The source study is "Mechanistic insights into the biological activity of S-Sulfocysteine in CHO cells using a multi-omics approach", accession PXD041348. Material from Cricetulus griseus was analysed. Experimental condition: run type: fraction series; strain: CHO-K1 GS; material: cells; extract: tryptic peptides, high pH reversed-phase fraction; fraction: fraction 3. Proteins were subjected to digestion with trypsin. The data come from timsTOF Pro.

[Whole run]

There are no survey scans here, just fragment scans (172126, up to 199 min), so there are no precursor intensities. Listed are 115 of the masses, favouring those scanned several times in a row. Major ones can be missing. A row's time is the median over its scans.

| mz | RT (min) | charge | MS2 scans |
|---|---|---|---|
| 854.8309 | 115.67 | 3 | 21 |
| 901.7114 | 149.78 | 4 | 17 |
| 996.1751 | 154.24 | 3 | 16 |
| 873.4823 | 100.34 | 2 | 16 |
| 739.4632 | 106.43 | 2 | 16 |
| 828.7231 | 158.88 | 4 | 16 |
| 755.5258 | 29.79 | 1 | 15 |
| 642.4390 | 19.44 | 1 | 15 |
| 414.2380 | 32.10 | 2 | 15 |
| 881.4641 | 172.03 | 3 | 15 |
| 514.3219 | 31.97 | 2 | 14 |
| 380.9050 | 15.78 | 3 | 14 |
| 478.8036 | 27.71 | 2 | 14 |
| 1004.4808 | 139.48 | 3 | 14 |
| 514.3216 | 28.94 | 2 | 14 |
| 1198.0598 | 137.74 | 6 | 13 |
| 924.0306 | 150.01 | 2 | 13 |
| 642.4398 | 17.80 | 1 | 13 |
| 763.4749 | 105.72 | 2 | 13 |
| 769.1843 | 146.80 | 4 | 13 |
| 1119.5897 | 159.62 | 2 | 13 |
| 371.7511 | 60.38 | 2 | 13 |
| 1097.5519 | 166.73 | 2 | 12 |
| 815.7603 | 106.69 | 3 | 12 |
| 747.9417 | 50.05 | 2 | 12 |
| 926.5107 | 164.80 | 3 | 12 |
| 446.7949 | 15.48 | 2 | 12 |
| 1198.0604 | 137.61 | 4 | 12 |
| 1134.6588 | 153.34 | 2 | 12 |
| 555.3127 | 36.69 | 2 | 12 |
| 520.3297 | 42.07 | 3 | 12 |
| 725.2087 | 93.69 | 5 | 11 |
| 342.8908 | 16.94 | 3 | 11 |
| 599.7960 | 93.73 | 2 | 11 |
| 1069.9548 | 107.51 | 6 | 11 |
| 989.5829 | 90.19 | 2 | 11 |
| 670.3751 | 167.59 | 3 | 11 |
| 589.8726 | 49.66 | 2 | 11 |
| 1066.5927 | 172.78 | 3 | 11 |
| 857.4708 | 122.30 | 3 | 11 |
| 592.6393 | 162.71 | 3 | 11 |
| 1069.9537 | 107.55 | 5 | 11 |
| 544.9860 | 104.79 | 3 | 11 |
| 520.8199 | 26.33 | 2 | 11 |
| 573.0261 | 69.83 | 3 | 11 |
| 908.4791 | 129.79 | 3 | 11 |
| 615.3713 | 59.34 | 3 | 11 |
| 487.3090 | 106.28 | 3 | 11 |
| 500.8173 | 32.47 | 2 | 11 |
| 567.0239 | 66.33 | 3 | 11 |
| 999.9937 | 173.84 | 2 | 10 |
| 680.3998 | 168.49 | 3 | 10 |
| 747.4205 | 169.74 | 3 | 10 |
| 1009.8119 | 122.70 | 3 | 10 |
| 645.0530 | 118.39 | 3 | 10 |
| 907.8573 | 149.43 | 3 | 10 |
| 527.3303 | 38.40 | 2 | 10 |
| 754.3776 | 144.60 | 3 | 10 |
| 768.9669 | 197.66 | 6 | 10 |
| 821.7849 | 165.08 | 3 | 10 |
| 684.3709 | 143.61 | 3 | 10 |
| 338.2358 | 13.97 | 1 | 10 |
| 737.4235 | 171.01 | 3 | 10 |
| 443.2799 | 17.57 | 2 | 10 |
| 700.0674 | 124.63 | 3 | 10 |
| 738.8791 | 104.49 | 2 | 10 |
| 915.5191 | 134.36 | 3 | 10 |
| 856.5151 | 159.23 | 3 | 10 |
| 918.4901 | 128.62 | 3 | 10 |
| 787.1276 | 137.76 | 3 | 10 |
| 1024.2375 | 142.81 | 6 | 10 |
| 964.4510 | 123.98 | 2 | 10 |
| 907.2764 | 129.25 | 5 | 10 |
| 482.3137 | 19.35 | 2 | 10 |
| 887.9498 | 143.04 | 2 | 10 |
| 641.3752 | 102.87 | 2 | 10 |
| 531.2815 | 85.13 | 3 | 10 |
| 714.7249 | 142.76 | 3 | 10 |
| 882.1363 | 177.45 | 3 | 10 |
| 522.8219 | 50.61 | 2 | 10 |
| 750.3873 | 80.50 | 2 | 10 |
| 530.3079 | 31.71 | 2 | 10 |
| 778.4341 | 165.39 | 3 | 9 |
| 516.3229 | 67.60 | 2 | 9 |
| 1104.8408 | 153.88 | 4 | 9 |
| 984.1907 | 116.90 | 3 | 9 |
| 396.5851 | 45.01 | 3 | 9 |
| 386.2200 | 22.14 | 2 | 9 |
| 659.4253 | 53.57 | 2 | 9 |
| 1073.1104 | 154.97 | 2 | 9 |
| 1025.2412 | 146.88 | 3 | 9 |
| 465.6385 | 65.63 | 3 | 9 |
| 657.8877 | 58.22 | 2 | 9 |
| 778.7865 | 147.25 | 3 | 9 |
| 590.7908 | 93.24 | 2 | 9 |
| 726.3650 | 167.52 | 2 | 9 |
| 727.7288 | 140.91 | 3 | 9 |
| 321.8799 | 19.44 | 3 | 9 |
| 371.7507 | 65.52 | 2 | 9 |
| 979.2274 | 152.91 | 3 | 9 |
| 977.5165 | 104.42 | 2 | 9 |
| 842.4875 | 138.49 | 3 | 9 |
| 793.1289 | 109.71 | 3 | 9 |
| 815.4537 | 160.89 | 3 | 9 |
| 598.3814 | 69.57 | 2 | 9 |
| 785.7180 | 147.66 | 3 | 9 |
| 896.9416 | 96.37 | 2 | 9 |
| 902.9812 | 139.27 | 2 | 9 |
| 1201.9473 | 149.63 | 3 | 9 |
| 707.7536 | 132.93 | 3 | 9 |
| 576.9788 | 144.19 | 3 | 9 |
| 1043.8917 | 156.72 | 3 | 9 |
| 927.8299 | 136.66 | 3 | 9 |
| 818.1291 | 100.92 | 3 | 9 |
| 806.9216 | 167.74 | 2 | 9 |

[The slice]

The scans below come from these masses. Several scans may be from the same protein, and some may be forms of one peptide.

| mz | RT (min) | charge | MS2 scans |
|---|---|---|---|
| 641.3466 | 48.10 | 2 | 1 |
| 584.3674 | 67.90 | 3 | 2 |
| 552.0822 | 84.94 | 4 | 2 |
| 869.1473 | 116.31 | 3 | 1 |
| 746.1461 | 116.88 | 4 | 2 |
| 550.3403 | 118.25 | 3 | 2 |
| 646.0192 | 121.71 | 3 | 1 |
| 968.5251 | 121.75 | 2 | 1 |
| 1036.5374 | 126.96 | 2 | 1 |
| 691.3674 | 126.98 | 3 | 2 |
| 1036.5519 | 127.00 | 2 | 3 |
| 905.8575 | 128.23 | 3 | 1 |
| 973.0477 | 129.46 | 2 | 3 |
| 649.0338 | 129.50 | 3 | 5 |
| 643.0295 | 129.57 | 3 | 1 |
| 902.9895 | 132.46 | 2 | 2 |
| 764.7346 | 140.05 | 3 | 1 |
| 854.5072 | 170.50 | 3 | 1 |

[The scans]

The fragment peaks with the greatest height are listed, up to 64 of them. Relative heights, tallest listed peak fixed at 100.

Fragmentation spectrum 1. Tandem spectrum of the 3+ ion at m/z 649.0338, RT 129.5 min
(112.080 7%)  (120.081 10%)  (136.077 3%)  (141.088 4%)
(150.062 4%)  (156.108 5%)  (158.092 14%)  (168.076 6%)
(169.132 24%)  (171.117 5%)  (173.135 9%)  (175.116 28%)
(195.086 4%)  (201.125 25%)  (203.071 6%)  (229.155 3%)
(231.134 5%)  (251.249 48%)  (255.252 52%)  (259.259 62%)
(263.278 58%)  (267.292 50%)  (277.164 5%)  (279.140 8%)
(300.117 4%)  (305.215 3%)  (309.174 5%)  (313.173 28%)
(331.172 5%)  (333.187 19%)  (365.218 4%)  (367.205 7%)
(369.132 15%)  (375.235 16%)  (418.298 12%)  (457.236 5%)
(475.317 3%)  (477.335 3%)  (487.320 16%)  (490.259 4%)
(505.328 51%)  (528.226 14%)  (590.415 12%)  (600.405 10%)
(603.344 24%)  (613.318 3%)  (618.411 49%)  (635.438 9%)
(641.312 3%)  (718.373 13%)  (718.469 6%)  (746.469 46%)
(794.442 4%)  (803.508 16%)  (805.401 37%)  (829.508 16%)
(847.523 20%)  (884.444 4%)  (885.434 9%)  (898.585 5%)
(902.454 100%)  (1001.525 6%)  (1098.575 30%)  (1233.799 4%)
Proposed peptide: (+304.21)-LSLQTPVPSDIDISR (0.99)
Source protein: C-1-tetrahydrofolate synthase, cytoplasmic (A0A8C2QHC3)
Fragment matches:
175.12: y1
375.24: y3
490.26: y4
603.34: y5
718.37: y6
805.40: y7
902.45: y8
1001.53: y9
1098.58: y10
418.30: b1
505.33: b2
618.41: b3
746.47: b4
847.52: b5
158.09: y1-NH3
884.44: y8-H2O
885.43: y8-NH3
487.32: b2-H2O
600.41: b3-H2O
829.51: b5-H2O
477.34: a2
590.42: a3
300.12: int. PSD
528.23: int. PSDID
641.31: int. PSDIDI
305.22: cleaved tag

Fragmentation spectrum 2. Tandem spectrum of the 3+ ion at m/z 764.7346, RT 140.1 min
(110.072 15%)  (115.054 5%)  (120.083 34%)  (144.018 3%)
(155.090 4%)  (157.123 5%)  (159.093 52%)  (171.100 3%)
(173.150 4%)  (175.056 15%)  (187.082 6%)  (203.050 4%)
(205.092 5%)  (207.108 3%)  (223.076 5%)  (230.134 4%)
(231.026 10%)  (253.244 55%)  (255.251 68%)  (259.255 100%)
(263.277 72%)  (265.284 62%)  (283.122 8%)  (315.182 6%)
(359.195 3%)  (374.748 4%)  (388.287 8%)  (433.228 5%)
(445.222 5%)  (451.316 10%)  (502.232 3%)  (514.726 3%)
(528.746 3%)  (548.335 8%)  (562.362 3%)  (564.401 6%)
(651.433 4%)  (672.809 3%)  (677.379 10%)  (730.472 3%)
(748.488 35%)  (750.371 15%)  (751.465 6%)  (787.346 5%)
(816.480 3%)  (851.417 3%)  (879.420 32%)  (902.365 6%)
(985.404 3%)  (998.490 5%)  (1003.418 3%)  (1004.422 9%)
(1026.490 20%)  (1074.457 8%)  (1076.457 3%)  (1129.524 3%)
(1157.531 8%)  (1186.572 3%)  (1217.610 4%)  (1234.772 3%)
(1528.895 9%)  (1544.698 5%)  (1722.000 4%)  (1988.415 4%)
Proposed peptide: no confident match

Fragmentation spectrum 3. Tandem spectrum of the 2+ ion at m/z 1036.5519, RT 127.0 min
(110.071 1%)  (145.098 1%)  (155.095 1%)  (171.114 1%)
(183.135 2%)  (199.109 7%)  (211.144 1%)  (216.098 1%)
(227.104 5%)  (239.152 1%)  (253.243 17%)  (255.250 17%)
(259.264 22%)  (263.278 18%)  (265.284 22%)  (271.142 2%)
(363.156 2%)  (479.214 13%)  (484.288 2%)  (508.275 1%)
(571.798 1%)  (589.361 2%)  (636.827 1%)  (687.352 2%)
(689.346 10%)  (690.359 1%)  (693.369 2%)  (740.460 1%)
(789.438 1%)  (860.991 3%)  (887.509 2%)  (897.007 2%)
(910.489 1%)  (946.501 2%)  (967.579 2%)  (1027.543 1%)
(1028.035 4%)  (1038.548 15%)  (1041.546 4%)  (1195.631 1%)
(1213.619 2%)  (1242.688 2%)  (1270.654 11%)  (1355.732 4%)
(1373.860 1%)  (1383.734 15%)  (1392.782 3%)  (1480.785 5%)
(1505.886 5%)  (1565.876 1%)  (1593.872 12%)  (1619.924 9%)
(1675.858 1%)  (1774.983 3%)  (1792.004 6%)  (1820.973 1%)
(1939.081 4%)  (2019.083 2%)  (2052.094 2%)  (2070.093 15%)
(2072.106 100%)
Proposed peptide: (+304.21)-MHGGGPTVTAGLPLPEAY (0.90)
Source protein: C-1-tetrahydrofolate synthase, cytoplasmic (A0A8C2QHC3)
Fragment matches:
479.21: y4
689.35: y6
687.35: b4
1041.55: b8
571.80: b9 2+
1213.62: b10
1270.65: b11
1383.73: b12
1480.79: b13
1593.87: b14
910.49: b16 2+
1195.63: b10-H2O
1355.73: a12
1565.88: a14
1027.54: parent-H2O 2+
1028.04: parent-NH3 2+
508.28: int. PLPEA
110.07: imm. H

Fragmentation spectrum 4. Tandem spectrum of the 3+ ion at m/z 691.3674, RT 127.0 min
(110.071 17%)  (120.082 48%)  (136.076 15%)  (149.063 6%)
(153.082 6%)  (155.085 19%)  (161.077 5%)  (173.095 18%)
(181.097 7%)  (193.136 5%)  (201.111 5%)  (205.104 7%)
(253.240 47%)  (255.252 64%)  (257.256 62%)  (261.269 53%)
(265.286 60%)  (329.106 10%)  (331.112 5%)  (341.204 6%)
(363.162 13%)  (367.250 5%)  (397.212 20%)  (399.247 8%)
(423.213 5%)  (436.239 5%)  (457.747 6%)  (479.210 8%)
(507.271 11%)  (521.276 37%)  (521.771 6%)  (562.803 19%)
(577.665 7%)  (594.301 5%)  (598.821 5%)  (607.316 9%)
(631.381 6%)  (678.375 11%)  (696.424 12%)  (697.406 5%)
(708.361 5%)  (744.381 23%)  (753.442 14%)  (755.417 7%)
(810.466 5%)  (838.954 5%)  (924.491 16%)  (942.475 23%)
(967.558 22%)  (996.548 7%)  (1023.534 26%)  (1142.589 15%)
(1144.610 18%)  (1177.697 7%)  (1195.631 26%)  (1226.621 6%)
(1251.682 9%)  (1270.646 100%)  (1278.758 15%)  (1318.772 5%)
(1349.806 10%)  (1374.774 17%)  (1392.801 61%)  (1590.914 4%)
Proposed peptide: (+304.21)-MHGGGPTVTAGLPLPEAY (0.65)
Source protein: C-1-tetrahydrofolate synthase, cytoplasmic (A0A8C2QHC3), if the peptide is right
Fragment matches:
479.21: y4
744.38: b5
942.48: b7
521.28: b8 2+
1142.59: b9
607.32: b10 2+
1270.65: b11
1023.53: b8-H2O
110.07: imm. H
136.08: imm. Y

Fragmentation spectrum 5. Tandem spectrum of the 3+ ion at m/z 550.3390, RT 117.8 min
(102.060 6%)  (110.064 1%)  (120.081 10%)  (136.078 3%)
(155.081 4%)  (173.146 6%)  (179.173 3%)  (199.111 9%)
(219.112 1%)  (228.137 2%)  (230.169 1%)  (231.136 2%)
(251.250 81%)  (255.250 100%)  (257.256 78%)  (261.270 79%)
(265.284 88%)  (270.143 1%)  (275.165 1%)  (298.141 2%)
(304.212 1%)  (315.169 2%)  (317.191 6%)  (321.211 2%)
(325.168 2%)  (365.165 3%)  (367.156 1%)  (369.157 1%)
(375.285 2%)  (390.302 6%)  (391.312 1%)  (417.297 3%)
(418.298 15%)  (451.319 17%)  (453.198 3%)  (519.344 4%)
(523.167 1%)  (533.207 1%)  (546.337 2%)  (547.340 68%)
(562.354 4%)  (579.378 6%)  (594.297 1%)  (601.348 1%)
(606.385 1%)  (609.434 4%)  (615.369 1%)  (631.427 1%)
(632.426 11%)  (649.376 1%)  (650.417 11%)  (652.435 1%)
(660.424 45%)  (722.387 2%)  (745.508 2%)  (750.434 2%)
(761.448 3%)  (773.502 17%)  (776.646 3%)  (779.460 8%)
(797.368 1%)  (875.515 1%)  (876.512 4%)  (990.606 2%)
Proposed peptide: (+304.21)-IELLPEAQK(+304.21) (0.99)
Source protein: C-1-tetrahydrofolate synthase, cytoplasmic (A0A8C2QHC3)
Fragment matches:
451.32: y1
579.38: y2
650.42: y3
779.46: y4
876.51: y5
418.30: b1
547.34: b2
660.42: b3
773.50: b4
562.35: y2-NH3
761.45: y4-H2O
390.30: a1
519.34: a2
632.43: a3
745.51: a4
298.14: int. PEA

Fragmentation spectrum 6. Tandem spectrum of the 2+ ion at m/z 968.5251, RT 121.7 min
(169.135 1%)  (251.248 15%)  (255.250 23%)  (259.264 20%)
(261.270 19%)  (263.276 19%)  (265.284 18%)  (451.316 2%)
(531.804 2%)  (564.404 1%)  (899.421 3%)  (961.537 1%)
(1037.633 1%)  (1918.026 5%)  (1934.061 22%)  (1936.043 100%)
Proposed peptide: (+304.21)-SMNFDNPVYLK(+304.21) (0.90)
Source protein: Very low-density lipoprotein receptor (LOC100767645, A0A8C2M292)
Fragment matches:
451.32: y1
564.40: y2
1037.63: y6
899.42: b5
1936.04: parent

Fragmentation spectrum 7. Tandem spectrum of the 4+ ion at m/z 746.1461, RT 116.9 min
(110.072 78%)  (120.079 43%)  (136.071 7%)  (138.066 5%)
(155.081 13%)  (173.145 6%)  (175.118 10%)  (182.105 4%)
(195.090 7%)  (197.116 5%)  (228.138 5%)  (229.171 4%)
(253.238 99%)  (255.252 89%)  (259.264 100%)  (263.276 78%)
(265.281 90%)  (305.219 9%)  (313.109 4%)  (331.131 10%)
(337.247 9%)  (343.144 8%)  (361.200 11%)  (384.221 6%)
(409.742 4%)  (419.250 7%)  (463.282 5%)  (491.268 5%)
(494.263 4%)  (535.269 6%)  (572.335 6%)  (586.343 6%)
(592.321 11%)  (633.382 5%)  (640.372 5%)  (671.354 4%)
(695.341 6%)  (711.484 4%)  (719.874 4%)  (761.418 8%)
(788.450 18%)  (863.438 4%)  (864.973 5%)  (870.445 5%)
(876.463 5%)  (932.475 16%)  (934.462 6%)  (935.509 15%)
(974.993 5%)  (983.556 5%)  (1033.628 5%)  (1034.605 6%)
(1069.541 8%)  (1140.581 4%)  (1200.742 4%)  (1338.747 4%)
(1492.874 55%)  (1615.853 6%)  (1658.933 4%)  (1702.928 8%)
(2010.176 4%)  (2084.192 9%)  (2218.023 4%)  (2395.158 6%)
Proposed peptide: (+304.21)-EGTPVFVHAGPFANIAHGNSSIIADR (0.90)
Source protein: C-1-tetrahydrofolate synthase, cytoplasmic (A0A8C2QHC3)
Fragment matches:
175.12: y1
761.42: y7
932.48: y9
1069.54: y10
535.27: y10 2+
1140.58: y11
719.87: y14 2+
870.45: y17 2+
592.32: b3
788.45: b5
935.51: b6
463.28: a2
110.07: imm. H
120.08: imm. F

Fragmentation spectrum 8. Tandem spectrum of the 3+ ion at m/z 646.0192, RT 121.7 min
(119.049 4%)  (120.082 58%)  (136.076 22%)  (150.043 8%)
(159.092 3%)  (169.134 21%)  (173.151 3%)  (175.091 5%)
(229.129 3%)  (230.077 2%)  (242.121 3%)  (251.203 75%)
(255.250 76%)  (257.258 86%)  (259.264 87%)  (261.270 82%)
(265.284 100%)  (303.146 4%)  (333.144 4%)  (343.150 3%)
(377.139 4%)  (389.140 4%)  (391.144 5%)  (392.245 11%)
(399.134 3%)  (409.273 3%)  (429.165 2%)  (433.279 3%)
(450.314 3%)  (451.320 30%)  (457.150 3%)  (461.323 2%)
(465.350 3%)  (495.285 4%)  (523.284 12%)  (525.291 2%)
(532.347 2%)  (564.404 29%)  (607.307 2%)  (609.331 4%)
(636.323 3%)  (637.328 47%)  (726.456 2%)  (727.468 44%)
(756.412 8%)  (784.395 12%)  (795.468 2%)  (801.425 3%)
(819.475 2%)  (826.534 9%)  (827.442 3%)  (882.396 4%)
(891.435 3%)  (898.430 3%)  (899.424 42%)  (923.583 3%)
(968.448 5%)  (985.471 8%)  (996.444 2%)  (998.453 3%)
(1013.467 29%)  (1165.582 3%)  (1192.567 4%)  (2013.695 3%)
Same neutral mass as scan 6, in a different charge state and at about the same time. Recurring here: scan 6's b5, y1 and y2.
Proposed peptide: (+304.21)-SMNFDNPVYLK(+304.21) (0.99)
Source protein: Very low-density lipoprotein receptor (LOC100767645, A0A8C2M292)
Fragment matches:
451.32: y1
564.40: y2
727.47: y3
826.53: y4
923.58: y5
392.25: b1
523.28: b2
637.33: b3
784.40: b4
899.42: b5
1013.47: b6
882.40: b5-NH3
996.44: b6-NH3
1192.57: b8-NH3
495.29: a2
609.33: a3
985.47: a6
120.08: imm. F
136.08: imm. Y

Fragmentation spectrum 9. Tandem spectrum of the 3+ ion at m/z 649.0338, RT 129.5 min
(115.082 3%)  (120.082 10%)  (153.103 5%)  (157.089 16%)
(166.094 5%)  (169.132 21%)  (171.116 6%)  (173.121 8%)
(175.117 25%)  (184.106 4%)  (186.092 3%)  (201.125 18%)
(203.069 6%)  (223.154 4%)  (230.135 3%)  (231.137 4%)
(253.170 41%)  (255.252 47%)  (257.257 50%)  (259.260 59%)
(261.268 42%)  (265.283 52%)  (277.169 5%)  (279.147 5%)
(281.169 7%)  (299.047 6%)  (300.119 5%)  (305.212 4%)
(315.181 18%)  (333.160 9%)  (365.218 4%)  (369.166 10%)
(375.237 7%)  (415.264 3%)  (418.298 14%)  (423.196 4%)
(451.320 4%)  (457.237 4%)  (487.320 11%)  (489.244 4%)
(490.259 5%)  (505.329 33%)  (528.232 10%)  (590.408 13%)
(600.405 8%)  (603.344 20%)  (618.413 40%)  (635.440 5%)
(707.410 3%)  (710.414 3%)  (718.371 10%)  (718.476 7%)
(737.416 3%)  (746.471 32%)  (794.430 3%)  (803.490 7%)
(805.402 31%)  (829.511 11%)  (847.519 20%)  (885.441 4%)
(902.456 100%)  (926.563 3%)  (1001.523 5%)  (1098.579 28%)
Same precursor as scan 1 and at about the same time. The peaks in common include scan 1's y3, y4, y5, y6, y7, y8, y9 and y10.
Proposed peptide: (+304.21)-LSLQTPVPSDIDISR (0.99)
Source protein: C-1-tetrahydrofolate synthase, cytoplasmic (A0A8C2QHC3)
Fragment matches:
175.12: y1
375.24: y3
490.26: y4
603.34: y5
718.37: y6
805.40: y7
902.46: y8
1001.52: y9
1098.58: y10
418.30: b1
505.33: b2
618.41: b3
746.47: b4
847.52: b5
487.32: b2-H2O
600.41: b3-H2O
829.51: b5-H2O
926.56: b6-H2O
718.48: a4
201.13: int. SL
300.12: int. PSD
528.23: int. PSDID
305.21: cleaved tag

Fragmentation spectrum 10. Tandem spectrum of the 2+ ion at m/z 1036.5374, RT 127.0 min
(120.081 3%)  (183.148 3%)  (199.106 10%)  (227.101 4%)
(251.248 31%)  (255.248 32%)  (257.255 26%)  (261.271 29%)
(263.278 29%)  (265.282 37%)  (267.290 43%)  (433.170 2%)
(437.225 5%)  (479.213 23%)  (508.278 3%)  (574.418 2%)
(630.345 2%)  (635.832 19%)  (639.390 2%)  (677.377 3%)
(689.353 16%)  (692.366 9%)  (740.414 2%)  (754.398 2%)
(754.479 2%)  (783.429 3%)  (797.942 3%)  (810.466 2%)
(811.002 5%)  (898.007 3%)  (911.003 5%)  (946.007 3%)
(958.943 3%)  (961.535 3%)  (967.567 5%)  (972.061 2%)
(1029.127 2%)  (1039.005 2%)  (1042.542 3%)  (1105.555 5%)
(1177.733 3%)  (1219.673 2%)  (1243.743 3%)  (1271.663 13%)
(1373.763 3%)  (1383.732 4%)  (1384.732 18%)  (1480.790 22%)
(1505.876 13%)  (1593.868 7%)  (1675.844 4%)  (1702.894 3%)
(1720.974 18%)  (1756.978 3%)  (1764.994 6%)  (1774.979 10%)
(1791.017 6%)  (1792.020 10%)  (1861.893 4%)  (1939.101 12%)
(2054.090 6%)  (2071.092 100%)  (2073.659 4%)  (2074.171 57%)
The same precursor as scan 3 and at about the same time. Shared peaks include scan 3's b12, b13, b14, y4 and y6.
Proposed peptide: (+304.21)-MHGGGPTVTAGLPLPEAY (0.50)
Source protein: C-1-tetrahydrofolate synthase, cytoplasmic (A0A8C2QHC3), if the peptide is right
Fragment matches:
479.21: y4
689.35: y6
630.35: b3
635.83: b11 2+
1383.73: b12
692.37: b12 2+
1480.79: b13
1593.87: b14
946.01: b17 2+

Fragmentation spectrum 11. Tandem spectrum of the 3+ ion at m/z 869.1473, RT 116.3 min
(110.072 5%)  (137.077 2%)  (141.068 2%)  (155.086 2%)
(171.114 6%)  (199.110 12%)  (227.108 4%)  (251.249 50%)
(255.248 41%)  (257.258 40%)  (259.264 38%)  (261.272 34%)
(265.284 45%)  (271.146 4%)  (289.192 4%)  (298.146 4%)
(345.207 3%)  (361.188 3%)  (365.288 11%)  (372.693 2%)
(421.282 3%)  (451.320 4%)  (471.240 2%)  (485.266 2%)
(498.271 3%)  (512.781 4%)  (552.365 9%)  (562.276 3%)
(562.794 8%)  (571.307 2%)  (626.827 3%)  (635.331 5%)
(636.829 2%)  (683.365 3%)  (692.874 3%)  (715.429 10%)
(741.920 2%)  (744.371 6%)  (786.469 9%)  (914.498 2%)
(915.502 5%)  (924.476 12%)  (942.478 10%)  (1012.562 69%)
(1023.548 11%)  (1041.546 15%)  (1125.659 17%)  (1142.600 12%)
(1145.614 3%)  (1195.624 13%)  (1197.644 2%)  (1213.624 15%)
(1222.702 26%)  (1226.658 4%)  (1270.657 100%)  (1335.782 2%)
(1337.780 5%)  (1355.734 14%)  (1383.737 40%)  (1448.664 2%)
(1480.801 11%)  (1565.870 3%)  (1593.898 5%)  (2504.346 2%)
Compared with scan 3, the neutral mass is about 533.33 Da heavier. Recurring here: that scan's b8, b10, b11, b12, b13 and b14. Moved by the same mass: scan 3's y4 to 1012.56 (y6 here), y6 to 1222.70 (y8 here).
Proposed peptide: (+304.21)-MHGGGPTVTAGLPLPEAYTK(+304.21) (0.99)
Source protein: C-1-tetrahydrofolate synthase, cytoplasmic (A0A8C2QHC3)
Fragment matches:
451.32: y1
552.37: y2
715.43: y3
786.47: y4
915.50: y5
1012.56: y6
1125.66: y7
1222.70: y8
1335.78: y9
744.37: b5
372.69: b5 2+
942.48: b7
1041.55: b8
1142.60: b9
1213.62: b10
1270.66: b11
1383.74: b12
1480.80: b13
1593.90: b14
498.27: y6-NH3 2+
924.48: b7-H2O
1023.55: b8-H2O
562.79: b9-H2O 2+
1195.62: b10-H2O
626.83: b11-H2O 2+
683.37: b12-H2O 2+
1355.73: a12
1565.87: a14
171.11: int. GL
421.28: int. LPLP
110.07: imm. H

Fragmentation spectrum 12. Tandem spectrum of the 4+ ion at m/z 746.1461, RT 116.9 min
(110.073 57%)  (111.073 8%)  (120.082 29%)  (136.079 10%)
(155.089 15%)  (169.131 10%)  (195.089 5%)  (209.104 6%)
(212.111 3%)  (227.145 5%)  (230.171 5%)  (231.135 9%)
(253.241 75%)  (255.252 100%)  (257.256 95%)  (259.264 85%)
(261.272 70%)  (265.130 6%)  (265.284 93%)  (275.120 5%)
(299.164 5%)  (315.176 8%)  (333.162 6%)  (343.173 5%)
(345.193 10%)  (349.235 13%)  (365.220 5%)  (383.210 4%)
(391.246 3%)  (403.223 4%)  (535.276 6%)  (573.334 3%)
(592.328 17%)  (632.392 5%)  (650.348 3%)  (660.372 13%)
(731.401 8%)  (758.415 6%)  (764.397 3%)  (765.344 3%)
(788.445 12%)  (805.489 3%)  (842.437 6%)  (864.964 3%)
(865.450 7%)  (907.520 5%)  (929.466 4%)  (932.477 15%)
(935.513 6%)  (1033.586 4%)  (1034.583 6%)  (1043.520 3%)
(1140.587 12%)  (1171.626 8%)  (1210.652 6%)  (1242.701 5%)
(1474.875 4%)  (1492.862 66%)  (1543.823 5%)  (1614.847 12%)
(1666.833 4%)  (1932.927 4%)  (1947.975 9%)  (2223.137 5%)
The same precursor as scan 7 and at about the same time. The peaks in common include scan 7's b3, b5, b6, y9, y10 2+ and y11.
Proposed peptide: (+304.21)-EGTPVFVHAGPFANIAHGNSSIIADR (0.99)
Source protein: C-1-tetrahydrofolate synthase, cytoplasmic (A0A8C2QHC3)
Fragment matches:
932.48: y9
535.28: y10 2+
1140.59: y11
1947.98: y19
592.33: b3
788.45: b5
935.51: b6
1034.58: b7
1171.63: b8
1242.70: b9
650.35: b10 2+
1543.82: b12
1614.85: b13
864.96: b14 2+
343.17: y3-H2O
907.52: a6
110.07: imm. H
120.08: imm. F

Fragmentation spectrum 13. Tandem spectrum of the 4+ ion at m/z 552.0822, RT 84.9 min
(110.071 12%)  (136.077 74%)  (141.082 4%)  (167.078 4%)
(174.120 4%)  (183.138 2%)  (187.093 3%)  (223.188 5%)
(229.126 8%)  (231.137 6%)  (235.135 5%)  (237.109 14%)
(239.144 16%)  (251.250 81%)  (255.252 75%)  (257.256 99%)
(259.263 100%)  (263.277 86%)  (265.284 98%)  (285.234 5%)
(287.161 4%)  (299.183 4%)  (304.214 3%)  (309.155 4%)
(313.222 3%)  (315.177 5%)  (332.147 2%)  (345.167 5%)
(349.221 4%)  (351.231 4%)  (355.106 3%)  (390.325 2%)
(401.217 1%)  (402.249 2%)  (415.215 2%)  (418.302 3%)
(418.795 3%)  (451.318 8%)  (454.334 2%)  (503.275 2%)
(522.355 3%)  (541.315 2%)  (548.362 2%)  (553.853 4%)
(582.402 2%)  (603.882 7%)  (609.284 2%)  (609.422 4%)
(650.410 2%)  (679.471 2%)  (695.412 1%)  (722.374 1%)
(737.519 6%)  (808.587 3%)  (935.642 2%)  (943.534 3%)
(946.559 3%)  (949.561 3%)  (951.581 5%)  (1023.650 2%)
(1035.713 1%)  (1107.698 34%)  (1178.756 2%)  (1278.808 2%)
Proposed peptide: (+304.21)-K(+304.21)VVGDVAYDQAK(+304.21) (0.99)
Source protein: C-1-tetrahydrofolate synthase, cytoplasmic (A0A8C2QHC3)
Fragment matches:
451.32: y1
522.36: y2
650.41: y3
737.52: b1
418.80: b2 2+
935.64: b3
1107.70: b5
603.88: b6 2+
808.59: a2
136.08: imm. Y

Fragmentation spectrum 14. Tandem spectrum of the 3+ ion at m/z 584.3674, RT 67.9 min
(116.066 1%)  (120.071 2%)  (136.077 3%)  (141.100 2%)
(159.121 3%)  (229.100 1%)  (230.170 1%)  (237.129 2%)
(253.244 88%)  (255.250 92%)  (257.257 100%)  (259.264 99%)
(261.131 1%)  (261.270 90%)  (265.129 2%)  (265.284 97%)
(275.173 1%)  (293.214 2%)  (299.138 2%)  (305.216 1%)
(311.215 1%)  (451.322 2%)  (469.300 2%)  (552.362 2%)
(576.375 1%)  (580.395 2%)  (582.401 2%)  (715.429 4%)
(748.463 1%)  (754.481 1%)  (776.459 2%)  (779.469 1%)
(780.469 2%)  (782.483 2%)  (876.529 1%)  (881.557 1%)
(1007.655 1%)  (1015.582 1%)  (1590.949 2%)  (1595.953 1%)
Proposed peptide: (+304.21)-K(+304.21)AEVYTK(+304.21) (0.90)
Source protein: C-1-tetrahydrofolate synthase, cytoplasmic (A0A8C2QHC3)
Fragment matches:
451.32: y1
552.36: y2
715.43: y3
469.30: b3 2+
136.08: imm. Y
305.22: cleaved tag

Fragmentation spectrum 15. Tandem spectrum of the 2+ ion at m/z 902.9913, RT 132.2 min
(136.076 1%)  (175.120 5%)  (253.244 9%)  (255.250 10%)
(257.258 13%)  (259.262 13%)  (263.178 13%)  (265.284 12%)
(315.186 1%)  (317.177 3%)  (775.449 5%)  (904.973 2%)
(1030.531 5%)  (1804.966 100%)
Proposed peptide: (+304.21)-LEIDPETITWQR (0.60)
Source protein: C-1-tetrahydrofolate synthase, cytoplasmic (A0A8C2QHC3), if the peptide is right
Fragment matches:
175.12: y1
1030.53: y8
775.45: b4
1804.97: parent

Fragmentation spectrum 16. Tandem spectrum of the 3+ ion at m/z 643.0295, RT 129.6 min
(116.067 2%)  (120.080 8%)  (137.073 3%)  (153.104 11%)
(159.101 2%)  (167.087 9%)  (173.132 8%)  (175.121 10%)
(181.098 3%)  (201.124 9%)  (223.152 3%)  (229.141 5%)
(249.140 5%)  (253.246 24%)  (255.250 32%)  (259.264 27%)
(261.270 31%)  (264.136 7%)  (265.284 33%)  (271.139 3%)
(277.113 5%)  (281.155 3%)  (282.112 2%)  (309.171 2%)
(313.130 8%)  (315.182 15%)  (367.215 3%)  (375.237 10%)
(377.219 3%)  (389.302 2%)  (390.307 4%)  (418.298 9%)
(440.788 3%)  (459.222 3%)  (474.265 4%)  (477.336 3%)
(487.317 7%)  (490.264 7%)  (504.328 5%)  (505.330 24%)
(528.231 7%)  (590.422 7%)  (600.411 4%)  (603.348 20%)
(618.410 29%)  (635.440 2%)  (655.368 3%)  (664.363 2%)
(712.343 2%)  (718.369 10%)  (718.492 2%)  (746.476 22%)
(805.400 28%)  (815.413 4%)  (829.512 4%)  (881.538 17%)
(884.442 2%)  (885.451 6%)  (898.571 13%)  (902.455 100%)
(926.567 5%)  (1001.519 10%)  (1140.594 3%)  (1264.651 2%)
Relative to scan 1, this peptide measures about 18.01 Da lighter. The peaks in common include that scan's y1, y3, y4, y5, y6, y7, y8 and y9. Moved by the same mass: scan 1's b5 to 829.51.
Proposed peptide: (+304.21)-LSLQT(-18.01)PVPSDIDISR (0.90)
Source protein: C-1-tetrahydrofolate synthase, cytoplasmic (A0A8C2QHC3)
Fragment matches:
175.12: y1
375.24: y3
490.26: y4
603.35: y5
718.37: y6
805.40: y7
902.46: y8
1001.52: y9
418.30: b1
505.33: b2
618.41: b3
746.48: b4
829.51: b5
926.57: b6
884.44: y8-H2O
487.32: b2-H2O
600.41: b3-H2O
390.31: a1
477.34: a2
590.42: a3
898.57: a6
153.10: int. T(-18.01)P-CO
181.10: int. T(-18.01)P
201.12: int. SL
377.22: int. T(-18.01)PVP
528.23: int. PSDID

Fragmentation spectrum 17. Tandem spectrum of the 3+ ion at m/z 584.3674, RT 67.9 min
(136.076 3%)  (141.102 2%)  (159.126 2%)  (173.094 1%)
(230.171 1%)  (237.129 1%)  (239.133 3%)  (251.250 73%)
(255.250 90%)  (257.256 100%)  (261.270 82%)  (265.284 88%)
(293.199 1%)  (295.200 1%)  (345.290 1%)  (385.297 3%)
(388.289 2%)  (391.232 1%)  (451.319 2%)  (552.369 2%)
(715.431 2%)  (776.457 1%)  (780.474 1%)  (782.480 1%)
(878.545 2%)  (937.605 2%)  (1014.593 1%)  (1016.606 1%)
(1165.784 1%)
The same precursor as scan 14 and at about the same time. Recurring here: that scan's y1, y2 and y3.
Proposed peptide: (+304.21)-K(+304.21)AEVYTK(+304.21) (0.90)
Source protein: C-1-tetrahydrofolate synthase, cytoplasmic (A0A8C2QHC3)
Fragment matches:
451.32: y1
552.37: y2
715.43: y3
1014.59: y6
937.61: b3
136.08: imm. Y

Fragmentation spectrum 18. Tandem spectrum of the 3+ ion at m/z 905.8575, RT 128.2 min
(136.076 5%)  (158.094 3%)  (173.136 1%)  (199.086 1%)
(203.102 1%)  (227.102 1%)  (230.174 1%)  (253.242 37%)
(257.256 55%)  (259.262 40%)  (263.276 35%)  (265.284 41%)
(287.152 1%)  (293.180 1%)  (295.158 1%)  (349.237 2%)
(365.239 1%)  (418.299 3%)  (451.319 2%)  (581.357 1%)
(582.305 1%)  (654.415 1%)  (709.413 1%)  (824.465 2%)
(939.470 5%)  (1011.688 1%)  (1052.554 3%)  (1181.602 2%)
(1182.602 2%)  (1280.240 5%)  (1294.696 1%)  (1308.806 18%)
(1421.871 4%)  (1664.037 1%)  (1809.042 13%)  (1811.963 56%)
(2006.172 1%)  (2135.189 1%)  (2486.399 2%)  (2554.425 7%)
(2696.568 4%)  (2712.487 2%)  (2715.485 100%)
Proposed peptide: (+304.21)-IYGADDIELLPEAQK(+304.21)K(+304.21) (0.90)
Source protein: C-1-tetrahydrofolate synthase, cytoplasmic (A0A8C2QHC3)
Fragment matches:
451.32: y1
1011.69: y3
1308.81: y6
1421.87: y7
1664.04: y9
2135.19: y14
418.30: b1
581.36: b2
709.41: b4
939.47: b6
1052.55: b7
1181.60: b8
1294.70: b9
136.08: imm. Y
1182.60: b8 isotope

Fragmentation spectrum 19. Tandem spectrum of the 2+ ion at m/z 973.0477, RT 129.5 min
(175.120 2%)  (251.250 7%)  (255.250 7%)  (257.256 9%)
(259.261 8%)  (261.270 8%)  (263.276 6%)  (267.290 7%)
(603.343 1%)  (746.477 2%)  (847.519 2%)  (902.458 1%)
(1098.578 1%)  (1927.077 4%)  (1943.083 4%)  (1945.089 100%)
Same neutral mass as scan 1, at another charge and at about the same time. Recurring here: that scan's b4, b5, y1, y5, y8 and y10.
Proposed peptide: (+304.21)-LSLQTPVPSDIDISR (0.90)
Source protein: C-1-tetrahydrofolate synthase, cytoplasmic (A0A8C2QHC3)
Fragment matches:
175.12: y1
603.34: y5
902.46: y8
1098.58: y10
746.48: b4
847.52: b5
1945.09: parent

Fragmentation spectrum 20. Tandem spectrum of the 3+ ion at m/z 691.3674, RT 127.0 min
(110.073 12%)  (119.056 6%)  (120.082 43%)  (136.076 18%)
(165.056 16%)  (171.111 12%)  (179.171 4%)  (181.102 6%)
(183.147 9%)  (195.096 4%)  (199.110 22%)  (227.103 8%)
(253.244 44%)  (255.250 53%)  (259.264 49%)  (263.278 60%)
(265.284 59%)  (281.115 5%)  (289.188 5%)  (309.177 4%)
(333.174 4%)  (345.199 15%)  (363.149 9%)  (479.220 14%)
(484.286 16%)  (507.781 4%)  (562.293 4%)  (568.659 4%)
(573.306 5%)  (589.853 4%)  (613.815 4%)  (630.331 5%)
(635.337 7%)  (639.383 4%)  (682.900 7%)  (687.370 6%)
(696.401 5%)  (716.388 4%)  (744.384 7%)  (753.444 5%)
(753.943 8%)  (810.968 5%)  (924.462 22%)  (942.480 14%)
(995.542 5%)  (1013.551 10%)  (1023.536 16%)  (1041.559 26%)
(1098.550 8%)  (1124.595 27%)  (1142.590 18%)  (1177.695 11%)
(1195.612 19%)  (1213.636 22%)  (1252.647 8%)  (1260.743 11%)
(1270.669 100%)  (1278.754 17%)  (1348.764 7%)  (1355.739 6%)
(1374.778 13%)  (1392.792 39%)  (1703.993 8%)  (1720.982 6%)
The same neutral mass as scan 3, at another charge and at about the same time. Shared peaks include that scan's b8, b10, b11 and y4.
Proposed peptide: (+304.21)-MHGGGPTVTAGLPLPEAY (0.99)
Source protein: C-1-tetrahydrofolate synthase, cytoplasmic (A0A8C2QHC3)
Fragment matches:
479.22: y4
573.31: b2
630.33: b3
687.37: b4
744.38: b5
942.48: b7
1041.56: b8
1142.59: b9
1213.64: b10
1270.67: b11
1013.55: y10-H2O
924.46: b7-H2O
1023.54: b8-H2O
1124.60: b9-H2O
1195.61: b10-H2O
1252.65: b11-H2O
716.39: a5
110.07: imm. H
136.08: imm. Y

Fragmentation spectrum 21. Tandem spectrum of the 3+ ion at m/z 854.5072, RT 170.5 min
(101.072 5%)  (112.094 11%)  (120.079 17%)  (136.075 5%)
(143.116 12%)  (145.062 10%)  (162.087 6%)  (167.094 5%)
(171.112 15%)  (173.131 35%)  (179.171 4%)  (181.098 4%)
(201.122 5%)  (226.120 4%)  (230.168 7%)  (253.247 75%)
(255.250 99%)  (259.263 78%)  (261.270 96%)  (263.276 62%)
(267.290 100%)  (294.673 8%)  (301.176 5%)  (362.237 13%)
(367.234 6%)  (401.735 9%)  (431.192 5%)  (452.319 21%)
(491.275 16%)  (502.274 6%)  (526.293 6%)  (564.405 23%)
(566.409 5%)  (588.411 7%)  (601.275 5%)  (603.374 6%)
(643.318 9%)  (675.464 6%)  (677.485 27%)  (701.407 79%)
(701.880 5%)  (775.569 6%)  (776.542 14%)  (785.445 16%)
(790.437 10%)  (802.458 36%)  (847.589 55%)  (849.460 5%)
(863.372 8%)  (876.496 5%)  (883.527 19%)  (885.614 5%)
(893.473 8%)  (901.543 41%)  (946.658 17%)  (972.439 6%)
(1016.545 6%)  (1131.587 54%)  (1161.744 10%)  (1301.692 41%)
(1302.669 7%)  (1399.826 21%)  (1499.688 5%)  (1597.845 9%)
Proposed peptide: (+304.21)-GEPITVDDLGVSGAVAVLLK(+304.21) (0.99)
Source protein: C-1-tetrahydrofolate synthase, cytoplasmic (A0A8C2QHC3)
Fragment matches:
564.41: y2
677.49: y3
776.54: y4
847.59: y5
946.66: y6
1161.74: y9
362.24: b1
491.28: b2
701.41: b4
802.46: b5
901.54: b6
1016.55: b7
1131.59: b8
1301.69: b10
883.53: b6-H2O
1597.85: b14-H2O

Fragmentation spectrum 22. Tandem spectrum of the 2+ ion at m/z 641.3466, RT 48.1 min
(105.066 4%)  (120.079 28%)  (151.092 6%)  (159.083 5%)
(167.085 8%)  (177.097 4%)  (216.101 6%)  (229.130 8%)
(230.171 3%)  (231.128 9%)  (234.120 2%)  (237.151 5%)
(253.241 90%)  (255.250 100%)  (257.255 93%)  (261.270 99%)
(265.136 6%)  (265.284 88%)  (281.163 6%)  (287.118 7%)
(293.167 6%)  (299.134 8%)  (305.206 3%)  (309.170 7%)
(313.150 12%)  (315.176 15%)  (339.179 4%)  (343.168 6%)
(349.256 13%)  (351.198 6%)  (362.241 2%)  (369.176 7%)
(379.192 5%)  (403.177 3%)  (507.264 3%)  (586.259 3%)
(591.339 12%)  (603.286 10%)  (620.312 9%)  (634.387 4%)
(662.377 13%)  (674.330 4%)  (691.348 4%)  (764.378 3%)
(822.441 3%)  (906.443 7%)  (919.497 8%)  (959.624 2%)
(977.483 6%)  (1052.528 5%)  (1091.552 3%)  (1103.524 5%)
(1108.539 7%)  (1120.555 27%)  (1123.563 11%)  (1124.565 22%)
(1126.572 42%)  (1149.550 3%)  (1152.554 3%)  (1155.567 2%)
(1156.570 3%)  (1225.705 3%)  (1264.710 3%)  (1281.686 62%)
Proposed peptide: (+304.21)-ASQAPSNFR (0.90)
Source protein: C-1-tetrahydrofolate synthase, cytoplasmic (A0A8C2QHC3)
Fragment matches:
620.31: y5
691.35: y6
906.44: y8
591.34: b3
662.38: b4
603.29: y5-NH3
1281.69: parent
120.08: imm. F

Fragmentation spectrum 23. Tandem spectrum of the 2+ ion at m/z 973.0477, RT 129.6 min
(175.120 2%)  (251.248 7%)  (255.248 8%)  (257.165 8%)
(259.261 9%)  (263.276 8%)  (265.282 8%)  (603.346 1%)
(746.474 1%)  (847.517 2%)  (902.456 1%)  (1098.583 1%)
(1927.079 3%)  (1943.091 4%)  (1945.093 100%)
Same precursor as scan 19 and at about the same time. The peaks in common include scan 19's b4, b5, y1, y5, y8 and y10.
Proposed peptide: (+304.21)-LSLQTPVPSDIDISR (0.90)
Source protein: C-1-tetrahydrofolate synthase, cytoplasmic (A0A8C2QHC3)
Fragment matches:
175.12: y1
603.35: y5
902.46: y8
1098.58: y10
746.47: b4
847.52: b5
1945.09: parent

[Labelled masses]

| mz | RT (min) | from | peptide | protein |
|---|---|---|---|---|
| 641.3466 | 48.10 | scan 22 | (+304.21)-ASQAPSNFR | C-1-tetrahydrofolate synthase, cytoplasmic (A0A8C2QHC3) |
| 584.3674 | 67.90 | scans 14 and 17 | (+304.21)-K(+304.21)AEVYTK(+304.21) | C-1-tetrahydrofolate synthase, cytoplasmic (A0A8C2QHC3) |
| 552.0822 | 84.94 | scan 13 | (+304.21)-K(+304.21)VVGDVAYDQAK(+304.21) | C-1-tetrahydrofolate synthase, cytoplasmic (A0A8C2QHC3) |
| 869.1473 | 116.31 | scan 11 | (+304.21)-MHGGGPTVTAGLPLPEAYTK(+304.21) | C-1-tetrahydrofolate synthase, cytoplasmic (A0A8C2QHC3) |
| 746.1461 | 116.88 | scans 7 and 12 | (+304.21)-EGTPVFVHAGPFANIAHGNSSIIADR | C-1-tetrahydrofolate synthase, cytoplasmic (A0A8C2QHC3) |
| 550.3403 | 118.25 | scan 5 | (+304.21)-IELLPEAQK(+304.21) | C-1-tetrahydrofolate synthase, cytoplasmic (A0A8C2QHC3) |
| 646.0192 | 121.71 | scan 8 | (+304.21)-SMNFDNPVYLK(+304.21) | Very low-density lipoprotein receptor (A0A8C2M292) |
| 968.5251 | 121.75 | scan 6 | (+304.21)-SMNFDNPVYLK(+304.21) | Very low-density lipoprotein receptor (A0A8C2M292) |
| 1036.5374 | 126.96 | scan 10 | (+304.21)-MHGGGPTVTAGLPLPEAY (uncertain) | C-1-tetrahydrofolate synthase, cytoplasmic (A0A8C2QHC3), if the peptide is right |
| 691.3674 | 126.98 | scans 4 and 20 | (+304.21)-MHGGGPTVTAGLPLPEAY | C-1-tetrahydrofolate synthase, cytoplasmic (A0A8C2QHC3) |
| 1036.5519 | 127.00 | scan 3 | (+304.21)-MHGGGPTVTAGLPLPEAY | C-1-tetrahydrofolate synthase, cytoplasmic (A0A8C2QHC3) |
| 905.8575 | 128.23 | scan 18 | (+304.21)-IYGADDIELLPEAQK(+304.21)K(+304.21) | C-1-tetrahydrofolate synthase, cytoplasmic (A0A8C2QHC3) |
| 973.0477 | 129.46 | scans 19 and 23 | (+304.21)-LSLQTPVPSDIDISR | C-1-tetrahydrofolate synthase, cytoplasmic (A0A8C2QHC3) |
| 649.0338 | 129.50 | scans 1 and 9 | (+304.21)-LSLQTPVPSDIDISR | C-1-tetrahydrofolate synthase, cytoplasmic (A0A8C2QHC3) |
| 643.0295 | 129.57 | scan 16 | (+304.21)-LSLQT(-18.01)PVPSDIDISR | C-1-tetrahydrofolate synthase, cytoplasmic (A0A8C2QHC3) |
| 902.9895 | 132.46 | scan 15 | (+304.21)-LEIDPETITWQR (uncertain) | C-1-tetrahydrofolate synthase, cytoplasmic (A0A8C2QHC3), if the peptide is right |
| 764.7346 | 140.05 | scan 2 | unlabelled | - |
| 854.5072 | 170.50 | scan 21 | (+304.21)-GEPITVDDLGVSGAVAVLLK(+304.21) | C-1-tetrahydrofolate synthase, cytoplasmic (A0A8C2QHC3) |

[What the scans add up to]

- Scans 1, 3, 5, 7, 9, 11, 12, 13, 14, 16, 17, 18, 19, 20, 21, 22 and 23: 10 peptides of C-1-tetrahydrofolate synthase, cytoplasmic (A0A8C2QHC3). These scans cover residues 251-262, 310-324, 598-617, 629-654, 707-726, 806-814 and 834-855 of its 936 residues. Scans 4, 10 and 15 may belong here too.